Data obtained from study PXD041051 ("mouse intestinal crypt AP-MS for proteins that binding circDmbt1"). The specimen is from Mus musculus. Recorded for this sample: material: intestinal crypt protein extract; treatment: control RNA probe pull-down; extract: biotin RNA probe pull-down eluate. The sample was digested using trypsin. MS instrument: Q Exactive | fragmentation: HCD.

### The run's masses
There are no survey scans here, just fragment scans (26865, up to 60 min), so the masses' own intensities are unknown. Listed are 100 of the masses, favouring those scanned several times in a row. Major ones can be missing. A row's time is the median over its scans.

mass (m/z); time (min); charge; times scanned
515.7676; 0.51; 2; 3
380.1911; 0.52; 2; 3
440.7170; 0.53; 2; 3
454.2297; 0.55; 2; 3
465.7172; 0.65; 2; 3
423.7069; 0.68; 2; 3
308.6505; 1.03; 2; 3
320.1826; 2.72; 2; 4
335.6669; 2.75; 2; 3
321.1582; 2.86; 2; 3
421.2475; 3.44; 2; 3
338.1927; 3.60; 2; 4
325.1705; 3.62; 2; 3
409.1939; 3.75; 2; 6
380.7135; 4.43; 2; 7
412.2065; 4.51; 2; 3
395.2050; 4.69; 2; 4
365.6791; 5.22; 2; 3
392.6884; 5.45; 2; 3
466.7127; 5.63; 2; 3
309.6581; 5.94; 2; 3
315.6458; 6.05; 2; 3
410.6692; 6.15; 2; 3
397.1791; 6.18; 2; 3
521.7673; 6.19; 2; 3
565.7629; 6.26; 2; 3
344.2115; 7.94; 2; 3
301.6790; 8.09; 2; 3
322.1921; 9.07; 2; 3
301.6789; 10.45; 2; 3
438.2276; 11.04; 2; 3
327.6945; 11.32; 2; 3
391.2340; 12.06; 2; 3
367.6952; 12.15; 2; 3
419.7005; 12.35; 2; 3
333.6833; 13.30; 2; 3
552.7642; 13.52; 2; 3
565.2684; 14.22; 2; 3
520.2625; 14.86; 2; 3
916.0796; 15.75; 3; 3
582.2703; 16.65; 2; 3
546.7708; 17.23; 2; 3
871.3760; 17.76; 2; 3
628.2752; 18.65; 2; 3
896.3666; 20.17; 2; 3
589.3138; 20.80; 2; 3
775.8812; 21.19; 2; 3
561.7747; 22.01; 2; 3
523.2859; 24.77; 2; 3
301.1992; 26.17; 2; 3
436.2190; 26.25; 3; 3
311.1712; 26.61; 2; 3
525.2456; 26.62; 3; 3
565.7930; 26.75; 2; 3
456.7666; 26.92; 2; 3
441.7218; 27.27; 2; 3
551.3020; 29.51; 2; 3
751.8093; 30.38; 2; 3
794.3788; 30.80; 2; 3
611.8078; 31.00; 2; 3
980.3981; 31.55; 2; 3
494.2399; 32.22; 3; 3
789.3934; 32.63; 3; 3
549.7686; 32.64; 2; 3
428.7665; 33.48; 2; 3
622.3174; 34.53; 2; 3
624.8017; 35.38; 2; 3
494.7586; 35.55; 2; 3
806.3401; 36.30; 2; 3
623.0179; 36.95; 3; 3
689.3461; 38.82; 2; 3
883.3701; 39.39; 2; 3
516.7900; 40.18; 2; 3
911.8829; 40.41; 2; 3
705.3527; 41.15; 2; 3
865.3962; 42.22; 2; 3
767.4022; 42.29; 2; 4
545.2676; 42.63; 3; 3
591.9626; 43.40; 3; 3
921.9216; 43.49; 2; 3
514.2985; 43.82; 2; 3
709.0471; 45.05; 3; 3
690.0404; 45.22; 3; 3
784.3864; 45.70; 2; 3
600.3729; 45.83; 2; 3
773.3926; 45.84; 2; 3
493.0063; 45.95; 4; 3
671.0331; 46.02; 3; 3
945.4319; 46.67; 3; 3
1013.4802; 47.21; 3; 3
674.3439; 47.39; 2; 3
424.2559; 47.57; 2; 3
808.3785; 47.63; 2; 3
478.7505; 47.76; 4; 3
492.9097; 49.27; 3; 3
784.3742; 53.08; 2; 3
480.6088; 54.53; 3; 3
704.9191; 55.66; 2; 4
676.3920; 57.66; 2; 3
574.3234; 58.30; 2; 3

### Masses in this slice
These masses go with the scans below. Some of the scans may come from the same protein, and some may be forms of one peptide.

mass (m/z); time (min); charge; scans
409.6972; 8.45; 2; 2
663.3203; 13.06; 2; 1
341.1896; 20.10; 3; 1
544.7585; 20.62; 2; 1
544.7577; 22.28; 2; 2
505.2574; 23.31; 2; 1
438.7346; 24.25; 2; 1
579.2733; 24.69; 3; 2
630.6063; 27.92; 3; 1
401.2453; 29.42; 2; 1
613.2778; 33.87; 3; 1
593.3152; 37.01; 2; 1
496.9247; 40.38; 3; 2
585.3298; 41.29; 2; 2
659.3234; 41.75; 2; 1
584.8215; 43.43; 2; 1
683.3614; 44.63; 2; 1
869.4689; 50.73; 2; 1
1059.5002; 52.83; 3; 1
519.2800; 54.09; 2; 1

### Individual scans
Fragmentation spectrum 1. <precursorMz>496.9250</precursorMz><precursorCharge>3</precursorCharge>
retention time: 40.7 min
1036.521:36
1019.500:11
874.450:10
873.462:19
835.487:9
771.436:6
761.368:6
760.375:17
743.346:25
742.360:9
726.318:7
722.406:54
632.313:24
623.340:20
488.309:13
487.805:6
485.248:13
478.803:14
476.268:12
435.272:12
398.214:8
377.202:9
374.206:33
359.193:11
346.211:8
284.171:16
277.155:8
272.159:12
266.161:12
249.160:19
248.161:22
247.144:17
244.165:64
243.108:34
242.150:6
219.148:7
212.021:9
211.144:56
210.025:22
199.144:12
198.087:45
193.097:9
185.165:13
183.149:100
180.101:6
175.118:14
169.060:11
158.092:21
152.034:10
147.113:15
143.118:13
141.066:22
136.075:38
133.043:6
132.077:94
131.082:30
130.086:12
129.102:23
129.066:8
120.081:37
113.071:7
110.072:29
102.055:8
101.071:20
Possible identities:
* [Carbamidomethyl]-GQPIYIQFSNHK (70%)
* other (30%)
Protein: Polypyrimidine tract-binding protein 1 (Ptbp1, P17225), if the peptide is right
Annotation:
y1	147.113
y2	284.171
y3	398.214
y4	485.248
y5	632.313
y6	760.375
y7	873.462
y8	1036.521
b2	243.108
y1-H2O	129.102
y1-NH3	130.086
y2-H2O	266.161
y6-H2O	742.360
y6-NH3	743.346
y8-NH3	1019.500
int. PIY	374.206
Q immonium	101.071
H immonium	110.072
F immonium	120.081
Y immonium	136.075

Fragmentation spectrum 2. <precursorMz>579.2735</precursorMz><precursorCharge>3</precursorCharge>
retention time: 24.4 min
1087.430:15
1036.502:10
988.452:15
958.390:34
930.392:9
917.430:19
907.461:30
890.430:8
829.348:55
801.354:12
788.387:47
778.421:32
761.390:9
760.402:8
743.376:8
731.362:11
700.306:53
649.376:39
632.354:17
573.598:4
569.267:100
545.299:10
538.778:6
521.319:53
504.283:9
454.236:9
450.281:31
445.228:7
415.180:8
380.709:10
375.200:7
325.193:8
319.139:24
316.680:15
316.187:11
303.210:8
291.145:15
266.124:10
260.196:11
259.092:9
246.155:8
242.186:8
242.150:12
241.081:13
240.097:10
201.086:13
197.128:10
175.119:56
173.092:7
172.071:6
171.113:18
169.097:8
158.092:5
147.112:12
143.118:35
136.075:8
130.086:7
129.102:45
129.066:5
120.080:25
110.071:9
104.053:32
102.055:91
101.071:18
Possible identities:
* RPAEDMEEEQAFKR (99%)
Protein: Heterogeneous nuclear ribonucleoprotein K (Hnrnpk, P61979)
Annotation:
y1	175.119
y2	303.210
y3	450.281
y4	521.319
y5	649.376
y6	778.421
y7	907.461
y8	1036.502
b3	325.193
b4	454.236
b5	569.267
b6	700.306
b7	829.348
b7++	415.180
b8	958.390
b9	1087.430
y1-NH3	158.092
y5-NH3	632.354
y5-NH3++	316.680
y6-H2O	760.402
y6-NH3	761.390
y6-H2O++	380.709
y7-NH3	890.430
y7-H2O++	445.228
a7	801.354
a8	930.392
parent-NH3+++	573.598
int. PA	169.097
int. AE-CO	173.092
int. AE	201.086
int. EE-H2O	241.081
int. EE	259.092
Q immonium	101.071
E immonium	102.055
M immonium	104.053
F immonium	120.080
Probably mixed in: GLAEGGEAVEAR, 2+, precursor 579.79. Ions: b2 171.113, b3 242.150, y2 246.155, y3 375.200, y5 545.299, y7 731.362, y8 788.387, y9 917.430

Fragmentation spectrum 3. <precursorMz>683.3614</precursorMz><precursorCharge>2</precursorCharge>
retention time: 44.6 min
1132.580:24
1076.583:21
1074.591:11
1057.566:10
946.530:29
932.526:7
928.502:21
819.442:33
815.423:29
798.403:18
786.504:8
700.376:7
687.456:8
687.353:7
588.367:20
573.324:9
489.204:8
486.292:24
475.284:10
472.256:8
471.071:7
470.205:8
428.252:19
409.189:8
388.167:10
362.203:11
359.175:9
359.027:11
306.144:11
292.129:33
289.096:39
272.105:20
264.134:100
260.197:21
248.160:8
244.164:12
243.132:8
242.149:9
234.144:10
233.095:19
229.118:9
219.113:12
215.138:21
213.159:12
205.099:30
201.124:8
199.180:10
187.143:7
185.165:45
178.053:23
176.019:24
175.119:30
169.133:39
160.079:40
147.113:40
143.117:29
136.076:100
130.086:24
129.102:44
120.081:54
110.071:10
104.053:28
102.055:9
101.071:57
Possible identities:
* [Carbamidomethyl]-AYQC[Carbamidomethyl]VVLLQSK (70%)
* other (30%)
Protein: Arginine--tRNA ligase, cytoplasmic (Rars1, Q9D0I9), if the peptide is right
Annotation:
y1	147.113
y2	234.144
y3	362.203
y4	475.284
y5	588.367
y7	786.504
y8	946.530
y9	1074.591
b2	292.129
b9	1132.580
y1-H2O	129.102
y1-NH3	130.086
y9-NH3	1057.566
a1	101.071
a2	264.134
int. C[Carbamidomethyl]VV	359.175
int. C[Carbamidomethyl]VVL	472.256
Y immonium	136.076

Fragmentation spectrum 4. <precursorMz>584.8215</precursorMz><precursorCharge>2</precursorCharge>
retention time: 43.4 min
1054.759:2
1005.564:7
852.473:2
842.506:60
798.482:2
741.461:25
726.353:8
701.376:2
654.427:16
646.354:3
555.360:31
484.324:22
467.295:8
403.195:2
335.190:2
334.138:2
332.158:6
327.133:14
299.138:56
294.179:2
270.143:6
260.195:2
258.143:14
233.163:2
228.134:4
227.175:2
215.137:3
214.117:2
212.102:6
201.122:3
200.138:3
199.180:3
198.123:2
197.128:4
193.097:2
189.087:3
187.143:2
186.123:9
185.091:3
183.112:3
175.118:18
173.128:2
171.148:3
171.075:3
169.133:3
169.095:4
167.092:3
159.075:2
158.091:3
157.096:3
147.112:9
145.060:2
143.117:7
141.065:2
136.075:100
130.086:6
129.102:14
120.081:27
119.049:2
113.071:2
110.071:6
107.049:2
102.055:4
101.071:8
Possible identities:
* YYTSVAPVLR (99%)
Protein: Polypyrimidine tract-binding protein 1 (Ptbp1, P17225)
Annotation:
y1	175.118
y4	484.324
y5	555.360
y6	654.427
y7	741.461
y8	842.506
y9	1005.564
b2	327.133
y1-NH3	158.091
y4-NH3	467.295
a2	299.138
int. AP	169.095
int. PV-CO	169.133
int. TS-H2O	171.075
int. TS	189.087
int. PV	197.128
int. SVA	258.143
Y immonium	136.075

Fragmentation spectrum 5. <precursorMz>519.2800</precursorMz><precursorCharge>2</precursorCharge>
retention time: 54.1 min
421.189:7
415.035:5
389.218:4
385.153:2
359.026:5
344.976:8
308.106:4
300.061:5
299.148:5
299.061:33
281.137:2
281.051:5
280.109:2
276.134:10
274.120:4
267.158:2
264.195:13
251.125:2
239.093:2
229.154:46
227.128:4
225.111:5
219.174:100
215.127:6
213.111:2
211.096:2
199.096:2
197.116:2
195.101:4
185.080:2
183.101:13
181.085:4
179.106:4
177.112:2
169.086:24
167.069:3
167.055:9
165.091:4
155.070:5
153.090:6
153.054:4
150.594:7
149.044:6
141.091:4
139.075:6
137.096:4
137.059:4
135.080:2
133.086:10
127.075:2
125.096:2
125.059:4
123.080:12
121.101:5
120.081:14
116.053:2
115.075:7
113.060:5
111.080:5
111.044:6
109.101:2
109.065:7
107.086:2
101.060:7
Possible identities:
* FQIC[Carbamidomethyl]FIPI (80%)
* other (20%)
Protein: unspecific monooxygenase (Cyp2c65, Q148B1), if the peptide is right
Annotation:
y2	229.154
b2	276.134
b3	389.218
F immonium	120.081

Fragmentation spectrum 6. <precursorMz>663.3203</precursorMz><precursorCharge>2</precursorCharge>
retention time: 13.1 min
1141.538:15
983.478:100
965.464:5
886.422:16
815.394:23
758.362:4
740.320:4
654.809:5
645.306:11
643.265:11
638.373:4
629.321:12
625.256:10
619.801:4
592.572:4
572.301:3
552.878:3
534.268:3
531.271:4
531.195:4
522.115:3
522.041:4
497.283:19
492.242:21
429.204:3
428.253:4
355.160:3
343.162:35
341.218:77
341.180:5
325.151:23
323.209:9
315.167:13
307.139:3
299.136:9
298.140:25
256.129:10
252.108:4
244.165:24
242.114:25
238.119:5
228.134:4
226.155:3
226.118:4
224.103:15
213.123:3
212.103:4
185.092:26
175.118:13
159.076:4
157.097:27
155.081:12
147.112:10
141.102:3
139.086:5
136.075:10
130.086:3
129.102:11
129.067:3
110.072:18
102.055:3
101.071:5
Possible identities:
* SPGTPAGEGSGSPPK (99%)
Protein: Alpha-adducin (Add1, Q9QYC0)
Annotation:
y1	147.112
y2	244.165
y3	341.218
y4	428.253
y6	572.301
y7	629.321
y7++	315.167
y8	758.362
y9	815.394
y10	886.422
y11	983.478
y11++	492.242
y13	1141.538
y14++	619.801
b2	185.092
b3	242.114
b4	343.162
y1-H2O	129.102
y1-NH3	130.086
y2-H2O	226.155
y3-H2O	323.209
y11-H2O	965.464
b3-H2O	224.103
b4-H2O	325.151
a2	157.097
parent-NH3++	654.809
int. AG-CO	101.071
int. AG	129.067
int. PG	155.081
int. GT	159.076
int. PAG	226.118
int. PGT-H2O	238.119
int. PGT	256.129
int. PAGE	355.160
E immonium	102.055

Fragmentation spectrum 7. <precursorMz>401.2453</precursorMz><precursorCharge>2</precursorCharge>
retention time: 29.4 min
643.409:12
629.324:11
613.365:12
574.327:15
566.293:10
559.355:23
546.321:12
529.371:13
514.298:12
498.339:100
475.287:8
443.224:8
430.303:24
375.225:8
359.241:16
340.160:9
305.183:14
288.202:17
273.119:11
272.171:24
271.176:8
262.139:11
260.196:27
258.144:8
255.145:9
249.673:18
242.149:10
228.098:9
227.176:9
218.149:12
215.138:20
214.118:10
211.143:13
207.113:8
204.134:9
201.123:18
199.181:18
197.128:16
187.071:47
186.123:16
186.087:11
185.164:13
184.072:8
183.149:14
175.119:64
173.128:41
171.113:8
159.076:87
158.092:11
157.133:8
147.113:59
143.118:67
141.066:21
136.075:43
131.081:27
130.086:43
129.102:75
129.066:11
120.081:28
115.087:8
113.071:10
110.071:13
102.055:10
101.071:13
Possible identities:
* [Carbamidomethyl]-TNVGILK (90%)
Protein: Desmoglein-1 (DSG1, Q02413, Homo sapiens), a common contaminant
Annotation:
y1	147.113
y2	260.196
y4	430.303
y5	529.371
y6	643.409
b1	159.076
b2	273.119
y1-H2O	129.102
y1-NH3	130.086
a1	131.081

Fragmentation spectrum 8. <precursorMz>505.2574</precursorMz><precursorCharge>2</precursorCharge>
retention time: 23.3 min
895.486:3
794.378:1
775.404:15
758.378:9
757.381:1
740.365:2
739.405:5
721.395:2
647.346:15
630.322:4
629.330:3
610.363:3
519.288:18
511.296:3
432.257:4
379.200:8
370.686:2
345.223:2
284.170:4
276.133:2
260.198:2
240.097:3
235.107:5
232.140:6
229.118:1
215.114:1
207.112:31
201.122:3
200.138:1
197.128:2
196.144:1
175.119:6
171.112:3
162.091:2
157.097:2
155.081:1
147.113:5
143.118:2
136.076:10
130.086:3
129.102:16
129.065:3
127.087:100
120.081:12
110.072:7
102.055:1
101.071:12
Possible identities:
* SFQQSSLGR (99%)
Protein: Matrin-3 (Matr3, Q8K310)
Annotation:
y1	175.119
y2	232.140
y3	345.223
y4	432.257
y5	519.288
y6	647.346
y7	775.404
b2	235.107
y2-NH3	215.114
y6-H2O	629.330
y6-NH3	630.322
y7-NH3	758.378
y7-H2O++	379.200
a2	207.112
Q immonium	101.071
F immonium	120.081

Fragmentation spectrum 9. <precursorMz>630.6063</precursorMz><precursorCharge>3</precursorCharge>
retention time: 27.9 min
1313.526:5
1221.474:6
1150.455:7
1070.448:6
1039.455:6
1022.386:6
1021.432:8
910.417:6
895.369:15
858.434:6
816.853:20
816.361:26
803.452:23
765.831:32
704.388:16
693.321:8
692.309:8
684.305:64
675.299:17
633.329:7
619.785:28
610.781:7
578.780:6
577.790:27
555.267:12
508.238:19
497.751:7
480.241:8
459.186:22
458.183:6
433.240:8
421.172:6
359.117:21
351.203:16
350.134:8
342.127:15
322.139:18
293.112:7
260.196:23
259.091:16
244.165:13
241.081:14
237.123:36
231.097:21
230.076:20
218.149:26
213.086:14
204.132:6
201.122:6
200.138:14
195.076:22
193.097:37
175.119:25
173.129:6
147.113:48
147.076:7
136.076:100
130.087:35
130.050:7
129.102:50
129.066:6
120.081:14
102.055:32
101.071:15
Possible identities:
* EETYEEDREFESQAK (99%)
Protein: Heterogeneous nuclear ribonucleoprotein L-like (Hnrnpll, Q921F4)
Annotation:
y1	147.113
y2	218.149
y4	433.240
y8++	497.751
y9++	555.267
y10++	619.785
y11++	684.305
y12++	765.831
y13++	816.361
b2	259.091
y1-H2O	129.102
y1-NH3	130.087
y2-H2O	200.138
y2-NH3	201.122
y10-H2O++	610.781
y11-H2O++	675.299
b2-H2O	241.081
b3-H2O	342.127
a1	102.055
a2	231.097
int. YE	293.112
Q immonium	101.071
F immonium	120.081
Y immonium	136.076

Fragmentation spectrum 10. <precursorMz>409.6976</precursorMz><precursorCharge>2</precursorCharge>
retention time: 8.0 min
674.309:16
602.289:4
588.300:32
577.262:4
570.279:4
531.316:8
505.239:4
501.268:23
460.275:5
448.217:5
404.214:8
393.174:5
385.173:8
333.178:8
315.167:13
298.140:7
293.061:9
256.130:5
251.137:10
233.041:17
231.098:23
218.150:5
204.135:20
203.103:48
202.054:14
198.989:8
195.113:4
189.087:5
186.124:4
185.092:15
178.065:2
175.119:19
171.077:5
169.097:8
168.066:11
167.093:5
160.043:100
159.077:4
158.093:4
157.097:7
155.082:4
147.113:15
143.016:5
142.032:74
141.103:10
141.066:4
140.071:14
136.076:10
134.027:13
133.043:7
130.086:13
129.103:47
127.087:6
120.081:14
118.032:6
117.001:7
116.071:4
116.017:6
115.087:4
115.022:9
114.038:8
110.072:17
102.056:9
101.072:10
Possible identities:
* TESPAEGK (99%)
Protein: Matrin-3 (Matr3, Q8K310)
Annotation:
y1	147.113
y2	204.135
y3	333.178
y4	404.214
y5	501.268
y5++	251.137
y6	588.300
b2	231.098
y1-H2O	129.103
y1-NH3	130.086
y2-H2O	186.124
y3-H2O	315.167
a2	203.103
int. SPA	256.130
int. PAE	298.140
int. ESPA	385.173
E immonium	102.056

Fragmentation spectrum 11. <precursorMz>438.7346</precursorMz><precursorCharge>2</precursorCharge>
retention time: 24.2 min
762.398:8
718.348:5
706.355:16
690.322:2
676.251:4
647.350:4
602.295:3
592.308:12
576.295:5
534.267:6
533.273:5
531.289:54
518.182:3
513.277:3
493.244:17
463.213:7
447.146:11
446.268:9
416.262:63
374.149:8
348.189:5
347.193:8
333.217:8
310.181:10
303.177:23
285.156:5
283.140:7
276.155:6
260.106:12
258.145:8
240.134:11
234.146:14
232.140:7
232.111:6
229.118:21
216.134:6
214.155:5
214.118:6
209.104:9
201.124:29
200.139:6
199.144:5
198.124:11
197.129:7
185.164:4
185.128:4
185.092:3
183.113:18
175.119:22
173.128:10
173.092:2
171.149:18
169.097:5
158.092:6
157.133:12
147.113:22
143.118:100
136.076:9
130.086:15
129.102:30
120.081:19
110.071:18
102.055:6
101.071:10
Possible identities:
* [Carbamidomethyl]-LNVC[Carbamidomethyl]VSK (90%)
Protein: Heterogeneous nuclear ribonucleoprotein L-like (Hnrnpll, Q921F4)
Annotation:
y1	147.113
y2	234.146
y3	333.217
y4	493.244
y5	592.308
y6	706.355
b2	285.156
y1-H2O	129.102
y1-NH3	130.086
y2-H2O	216.134
a1	143.118
int. NVC[Carbamidomethyl]	374.149

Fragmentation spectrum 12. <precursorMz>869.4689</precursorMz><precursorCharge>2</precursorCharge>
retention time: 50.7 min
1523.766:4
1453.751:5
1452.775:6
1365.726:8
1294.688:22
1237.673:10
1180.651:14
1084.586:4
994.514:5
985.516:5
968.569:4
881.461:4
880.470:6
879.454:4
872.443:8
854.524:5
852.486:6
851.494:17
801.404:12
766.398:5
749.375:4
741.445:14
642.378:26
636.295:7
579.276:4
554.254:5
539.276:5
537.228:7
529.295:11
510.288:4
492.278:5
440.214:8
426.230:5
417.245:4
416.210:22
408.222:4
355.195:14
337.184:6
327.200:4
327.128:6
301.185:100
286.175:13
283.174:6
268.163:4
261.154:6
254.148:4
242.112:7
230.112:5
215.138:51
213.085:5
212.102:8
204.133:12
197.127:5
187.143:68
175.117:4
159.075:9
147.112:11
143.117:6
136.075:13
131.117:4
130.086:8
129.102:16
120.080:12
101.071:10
Possible identities:
* TLASAGGPDNLVLLDPGK (99%)
Protein: Alpha-adducin (Add1, Q9QYC0)
Annotation:
y1	147.112
y2	204.133
y3	301.185
y4	416.210
y5	529.295
y6	642.378
y7	741.445
y8	854.524
y9	968.569
y11	1180.651
y12	1237.673
y13	1294.688
y14	1365.726
b2	215.138
b3	286.175
y1-H2O	129.102
y1-NH3	130.086
y3-H2O	283.174
b2-H2O	197.127
b3-H2O	268.163
b4-H2O	355.195
b5-H2O	426.230
a2	187.143
int. AS	159.075
int. GGP	212.102
int. PD	213.085
int. ASA	230.112
int. PDN	327.128
int. NLV	327.200
int. PDNL	440.214
int. PDNLV	539.276

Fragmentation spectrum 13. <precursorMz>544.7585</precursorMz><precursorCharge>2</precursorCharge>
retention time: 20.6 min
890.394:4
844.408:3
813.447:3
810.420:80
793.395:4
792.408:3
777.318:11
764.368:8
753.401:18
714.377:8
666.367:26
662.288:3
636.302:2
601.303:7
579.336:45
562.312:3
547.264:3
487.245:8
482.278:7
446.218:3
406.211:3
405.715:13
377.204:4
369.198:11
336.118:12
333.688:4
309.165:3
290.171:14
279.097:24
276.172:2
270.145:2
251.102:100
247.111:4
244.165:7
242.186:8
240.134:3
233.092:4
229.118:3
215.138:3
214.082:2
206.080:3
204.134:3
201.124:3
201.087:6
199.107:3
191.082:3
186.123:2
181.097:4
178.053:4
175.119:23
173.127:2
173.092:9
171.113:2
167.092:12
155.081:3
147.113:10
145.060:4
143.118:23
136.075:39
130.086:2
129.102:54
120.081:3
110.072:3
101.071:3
Possible identities:
* DYGSSPLH[Carbamidomethyl]R (90%)
Protein: Polypyrimidine tract-binding protein 1 (Ptbp1, P17225)
Annotation:
y1	175.119
y2	369.198
y3	482.278
y4	579.336
y4++	290.171
y5	666.367
y5++	333.688
y6	753.401
y6++	377.204
y7	810.420
y7++	405.715
y8++	487.245
b2	279.097
b3	336.118
y4-NH3	562.312
y7-H2O	792.408
y7-NH3	793.395
a2	251.102
int. GS	145.060
H immonium	110.072
Y immonium	136.075

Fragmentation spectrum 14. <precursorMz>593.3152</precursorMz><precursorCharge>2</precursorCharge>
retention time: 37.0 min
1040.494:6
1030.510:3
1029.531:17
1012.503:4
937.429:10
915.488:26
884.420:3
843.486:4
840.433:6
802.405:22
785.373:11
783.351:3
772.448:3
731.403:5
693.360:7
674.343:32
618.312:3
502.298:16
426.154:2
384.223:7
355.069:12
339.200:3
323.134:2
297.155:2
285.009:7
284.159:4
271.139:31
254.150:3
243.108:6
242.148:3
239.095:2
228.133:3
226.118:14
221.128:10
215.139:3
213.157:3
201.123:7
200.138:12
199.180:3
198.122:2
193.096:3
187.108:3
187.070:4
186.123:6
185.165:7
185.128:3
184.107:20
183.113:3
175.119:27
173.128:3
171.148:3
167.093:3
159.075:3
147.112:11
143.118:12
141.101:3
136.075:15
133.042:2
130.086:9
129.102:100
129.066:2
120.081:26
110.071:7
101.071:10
Possible identities:
* [Carbamidomethyl]-VNLQGDIVDR (85%)
* other (15%)
Protein: Alpha-adducin (Add1, Q9QYC0)
Annotation:
y1	175.119
y4	502.298
y6	674.343
y7	802.405
y8	915.488
y9	1029.531
b2	271.139
b3	384.223
y7-NH3	785.373
y9-NH3	1012.503
a1	129.102
int. NL-CO	200.138
int. NL	228.133
int. LQ	242.148
Q immonium	101.071

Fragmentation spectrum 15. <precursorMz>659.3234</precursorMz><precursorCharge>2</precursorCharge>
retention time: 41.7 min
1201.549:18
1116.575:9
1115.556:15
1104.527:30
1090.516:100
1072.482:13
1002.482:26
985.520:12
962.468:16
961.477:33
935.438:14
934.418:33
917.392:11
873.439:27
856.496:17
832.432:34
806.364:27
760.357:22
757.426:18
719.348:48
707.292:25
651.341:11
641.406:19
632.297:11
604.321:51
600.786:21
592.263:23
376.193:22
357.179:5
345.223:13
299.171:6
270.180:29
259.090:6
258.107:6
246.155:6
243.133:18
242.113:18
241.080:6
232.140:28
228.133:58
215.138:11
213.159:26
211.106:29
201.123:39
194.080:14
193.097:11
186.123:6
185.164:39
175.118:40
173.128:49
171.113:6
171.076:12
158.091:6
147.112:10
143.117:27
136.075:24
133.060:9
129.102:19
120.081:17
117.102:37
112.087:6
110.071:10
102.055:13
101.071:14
Possible identities:
* VQEEIDC[Carbamidomethyl]VIGR (90%)
Protein: unspecific monooxygenase (Cyp2c65, Q148B1)
Annotation:
y1	175.118
y2	232.140
y3	345.223
y5	604.321
y6	719.348
y7	832.432
y8	961.477
y9	1090.516
b2	228.133
b3	357.179
y1-NH3	158.091
y10-NH3	1201.549
y10-H2O++	600.786
b2-NH3	211.106
Q immonium	101.071
E immonium	102.055
R-NH3 immonium	112.087
Probably mixed in: VLGIQVDTDGSGR, 2+, precursor 658.84. Ions: b2 213.159, b3 270.180, y4 376.193, y6 592.263, y7 707.292, y8 806.364, y9 934.418, y11 1104.527

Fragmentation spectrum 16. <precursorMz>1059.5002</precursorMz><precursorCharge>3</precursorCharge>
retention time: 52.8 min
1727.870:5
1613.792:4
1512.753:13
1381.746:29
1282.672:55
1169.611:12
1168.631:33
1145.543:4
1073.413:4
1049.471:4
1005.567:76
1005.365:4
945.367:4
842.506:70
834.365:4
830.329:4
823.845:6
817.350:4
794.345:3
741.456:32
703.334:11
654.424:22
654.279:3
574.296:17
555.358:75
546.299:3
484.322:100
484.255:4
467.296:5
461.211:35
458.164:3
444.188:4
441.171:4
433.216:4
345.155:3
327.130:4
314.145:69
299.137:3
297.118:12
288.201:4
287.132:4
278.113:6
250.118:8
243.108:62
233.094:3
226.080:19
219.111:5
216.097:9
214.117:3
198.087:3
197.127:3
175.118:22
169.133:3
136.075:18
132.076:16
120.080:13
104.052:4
Against scan 4, the neutral mass is about 2007.85 Da heavier. Shared peaks include scan 4's y1, y4, y5, y6, y7, y8 and y9.
Possible identities:
* NQAFIEMNTEEAANTMVNYYTSVAPVLR (99%)
Protein: Polypyrimidine tract-binding protein 1 (Ptbp1, P17225)
Annotation:
y1	175.118
y2	288.201
y4	484.322
y5	555.358
y6	654.424
y7	741.456
y8	842.506
y9	1005.567
y10	1168.631
y11	1282.672
y12	1381.746
y15	1727.870
b2	243.108
b3	314.145
b4	461.211
b5	574.296
b6	703.334
b9	1049.471
y4-NH3	467.296
b2-NH3	226.080
b3-NH3	297.118
b4-NH3	444.188
b7-NH3	817.350
a4	433.216
a5	546.299
int. PV-CO	169.133
int. PV	197.127
int. NT-H2O	198.087
int. VN	214.117
int. NT	216.097
int. AF	219.111
int. TM	233.094
int. NY-CO	250.118
int. NY	278.113
int. ANT	287.132
int. YY-CO	299.137
int. YY	327.130
int. MVN	345.155
M immonium	104.052
F immonium	120.080
Y immonium	136.075

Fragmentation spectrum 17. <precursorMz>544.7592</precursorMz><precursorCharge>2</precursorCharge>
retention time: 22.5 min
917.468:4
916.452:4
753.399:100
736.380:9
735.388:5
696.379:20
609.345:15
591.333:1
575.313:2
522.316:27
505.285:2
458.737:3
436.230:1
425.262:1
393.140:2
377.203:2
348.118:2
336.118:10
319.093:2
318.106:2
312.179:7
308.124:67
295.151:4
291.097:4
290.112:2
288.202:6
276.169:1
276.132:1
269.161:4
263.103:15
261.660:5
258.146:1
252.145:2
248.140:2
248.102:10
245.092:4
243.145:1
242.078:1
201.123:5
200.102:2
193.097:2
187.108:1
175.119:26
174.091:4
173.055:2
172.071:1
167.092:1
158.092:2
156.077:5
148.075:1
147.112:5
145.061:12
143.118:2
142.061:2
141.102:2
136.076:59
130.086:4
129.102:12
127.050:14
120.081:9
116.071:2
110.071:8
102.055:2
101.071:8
Possible identities:
* [Carbamidomethyl]-DYGSSPLHR (80%)
* D[Carbamidomethyl]YGSSPLHR (10%)
Protein: Polypyrimidine tract-binding protein 1 (Ptbp1, P17225)
Annotation, taking the likeliest candidate:
y1	175.119
y2	312.179
y3	425.262
y4	522.316
y4++	261.660
y5	609.345
y6	696.379
y7	753.399
y7++	377.203
y8++	458.737
b1	173.055
b2	336.118
b3	393.140
y1-NH3	158.092
y2-NH3	295.151
y4-NH3	505.285
y5-H2O	591.333
y7-H2O	735.388
y7-NH3	736.380
b2-H2O	318.106
a1	145.061
a2	308.124
H immonium	110.071
Y immonium	136.076

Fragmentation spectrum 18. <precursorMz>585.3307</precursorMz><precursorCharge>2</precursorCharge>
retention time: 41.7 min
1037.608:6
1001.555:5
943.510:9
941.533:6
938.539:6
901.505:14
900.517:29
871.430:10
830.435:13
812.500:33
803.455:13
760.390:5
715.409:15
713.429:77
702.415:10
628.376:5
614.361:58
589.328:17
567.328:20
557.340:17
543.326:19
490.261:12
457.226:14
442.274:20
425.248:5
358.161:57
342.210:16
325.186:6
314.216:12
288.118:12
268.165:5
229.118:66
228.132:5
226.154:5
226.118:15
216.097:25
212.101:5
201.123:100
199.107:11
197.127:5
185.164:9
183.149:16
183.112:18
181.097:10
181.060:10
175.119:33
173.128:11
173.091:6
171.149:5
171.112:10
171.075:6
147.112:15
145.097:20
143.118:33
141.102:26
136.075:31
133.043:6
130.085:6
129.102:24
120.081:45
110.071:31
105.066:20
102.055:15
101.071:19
Possible identities:
* DLEVVATPVAR (99%)
Protein: Large ribosomal subunit protein mL65 (Mrps30, Q9D0G0)
Annotation:
y1	175.119
y4	442.274
y5	543.326
y6	614.361
y7	713.429
y8	812.500
y9	941.533
b2	229.118
b3	358.161
b4	457.226
y4-NH3	425.248
y10-NH3	1037.608
a2	201.123
int. VA-CO	143.118
int. AT-CO	145.097
int. VA	171.112
int. AT	173.091
int. TP-H2O	181.097
int. PV	197.127
int. TP	199.107
int. PVA	268.165
E immonium	102.055
Probably mixed in: LDIDSAPITAR, 2+, precursor 586.32. Ions: y5 557.340, y6 628.376, y7 715.409, y8 830.435

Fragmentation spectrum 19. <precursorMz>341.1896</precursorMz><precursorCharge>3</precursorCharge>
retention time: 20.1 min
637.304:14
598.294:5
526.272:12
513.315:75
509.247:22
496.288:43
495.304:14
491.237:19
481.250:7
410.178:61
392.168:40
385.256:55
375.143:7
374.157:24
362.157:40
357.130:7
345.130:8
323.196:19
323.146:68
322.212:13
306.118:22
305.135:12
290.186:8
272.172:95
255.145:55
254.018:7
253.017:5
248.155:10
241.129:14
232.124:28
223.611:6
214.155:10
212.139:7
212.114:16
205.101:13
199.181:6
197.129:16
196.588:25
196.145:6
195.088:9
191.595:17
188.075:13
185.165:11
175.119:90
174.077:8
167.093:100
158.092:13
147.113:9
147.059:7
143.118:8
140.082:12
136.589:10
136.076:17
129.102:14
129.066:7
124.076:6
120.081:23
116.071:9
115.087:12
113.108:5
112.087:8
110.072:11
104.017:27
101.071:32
Possible identities:
* [Carbamidomethyl]-HQSVQLPR (70%)
* H[Carbamidomethyl]QSVQLPR (20%)
Protein: Polypyrimidine tract-binding protein 1 (Ptbp1, P17225)
Annotation, taking the likeliest candidate:
y1	175.119
y2	272.172
y2++	136.589
y3	385.256
y4	513.315
b1	195.088
b2	323.146
b3	410.178
b4	509.247
b5	637.304
y1-NH3	158.092
y2-NH3	255.145
y4-H2O	495.304
y4-NH3	496.288
b2-H2O	305.135
b2-NH3	306.118
b3-H2O	392.168
b3-H2O++	196.588
b4-H2O	491.237
a1	167.093
a4	481.250
Q immonium	101.071
H immonium	110.072
R-NH3 immonium	112.087

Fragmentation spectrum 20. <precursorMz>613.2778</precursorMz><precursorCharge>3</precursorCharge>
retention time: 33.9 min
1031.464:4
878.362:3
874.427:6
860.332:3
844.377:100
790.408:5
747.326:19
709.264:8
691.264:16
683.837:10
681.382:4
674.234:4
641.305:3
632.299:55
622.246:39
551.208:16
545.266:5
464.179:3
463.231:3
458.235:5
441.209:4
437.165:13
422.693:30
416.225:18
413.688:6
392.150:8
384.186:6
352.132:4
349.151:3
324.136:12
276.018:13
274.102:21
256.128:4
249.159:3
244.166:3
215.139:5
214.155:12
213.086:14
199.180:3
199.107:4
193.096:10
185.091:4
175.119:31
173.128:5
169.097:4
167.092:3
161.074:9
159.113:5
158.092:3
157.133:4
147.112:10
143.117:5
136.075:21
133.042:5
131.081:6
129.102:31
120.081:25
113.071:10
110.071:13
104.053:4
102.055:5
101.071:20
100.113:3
Possible identities:
* [Carbamidomethyl]-TDYNASVSVPDSSGPER (75%)
* other (25%)
Protein: Heterogeneous nuclear ribonucleoprotein K (Hnrnpk, P61979), if the peptide is right
Annotation:
y1	175.119
y4	458.235
y5	545.266
y6	632.299
y7	747.326
y8	844.377
y8++	422.693
b2	274.102
b3	437.165
b4	551.208
b5	622.246
y1-NH3	158.092
y3-NH3	384.186
y4-NH3	441.209
y8-H2O++	413.688
b6-H2O	691.264
a1	131.081
int. PD-CO	185.091
int. PD	213.086
int. YNA	349.151
int. DYNA	464.179
E immonium	102.055
Y immonium	136.075

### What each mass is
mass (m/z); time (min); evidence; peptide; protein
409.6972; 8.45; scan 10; TESPAEGK; Matr3
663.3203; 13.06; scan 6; SPGTPAGEGSGSPPK; Add1
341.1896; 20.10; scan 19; [Carbamidomethyl]-HQSVQLPR (site uncertain); Ptbp1
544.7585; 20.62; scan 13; DYGSSPLH[Carbamidomethyl]R; Ptbp1
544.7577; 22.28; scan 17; [Carbamidomethyl]-DYGSSPLHR (site uncertain); Ptbp1
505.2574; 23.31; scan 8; SFQQSSLGR; Matr3
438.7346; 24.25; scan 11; [Carbamidomethyl]-LNVC[Carbamidomethyl]VSK; Hnrnpll
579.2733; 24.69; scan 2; RPAEDMEEEQAFKR; Hnrnpk
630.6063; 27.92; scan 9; EETYEEDREFESQAK; Hnrnpll
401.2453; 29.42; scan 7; [Carbamidomethyl]-TNVGILK; DSG1 of Homo sapiens, a contaminant
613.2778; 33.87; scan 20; [Carbamidomethyl]-TDYNASVSVPDSSGPER (uncertain); Hnrnpk, if the peptide is right
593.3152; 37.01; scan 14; [Carbamidomethyl]-VNLQGDIVDR; Add1
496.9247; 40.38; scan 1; [Carbamidomethyl]-GQPIYIQFSNHK (uncertain); Ptbp1, if the peptide is right
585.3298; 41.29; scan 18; DLEVVATPVAR; Mrps30
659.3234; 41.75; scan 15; VQEEIDC[Carbamidomethyl]VIGR; Cyp2c65
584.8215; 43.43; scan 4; YYTSVAPVLR; Ptbp1
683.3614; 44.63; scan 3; [Carbamidomethyl]-AYQC[Carbamidomethyl]VVLLQSK (uncertain); Rars1, if the peptide is right
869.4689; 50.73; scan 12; TLASAGGPDNLVLLDPGK; Add1
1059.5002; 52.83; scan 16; NQAFIEMNTEEAANTMVNYYTSVAPVLR; Ptbp1
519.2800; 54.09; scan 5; FQIC[Carbamidomethyl]FIPI (uncertain); Cyp2c65, if the peptide is right

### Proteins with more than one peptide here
- Scans 4, 13, 16, 17 and 19: 4 peptides of Polypyrimidine tract-binding protein 1 (Ptbp1, P17225). These scans cover residues 94-121, 435-442 and 453-461 of its 555 residues. Scan 1 may belong here too.
- Scans 6, 12 and 14: 3 peptides of Alpha-adducin (Add1, Q9QYC0). These scans cover residues 200-209, 331-348 and 355-369 of its 735 residues.
- Scans 8 and 10: 2 peptides of Matrin-3 (Matr3, Q8K310). These scans cover residues 4-12 and 617-624 of its 846 residues.
- Scans 9 and 11: 2 peptides of Heterogeneous nuclear ribonucleoprotein L-like (Hnrnpll, Q921F4). These scans cover residues 11-25 and 451-457 of its 591 residues.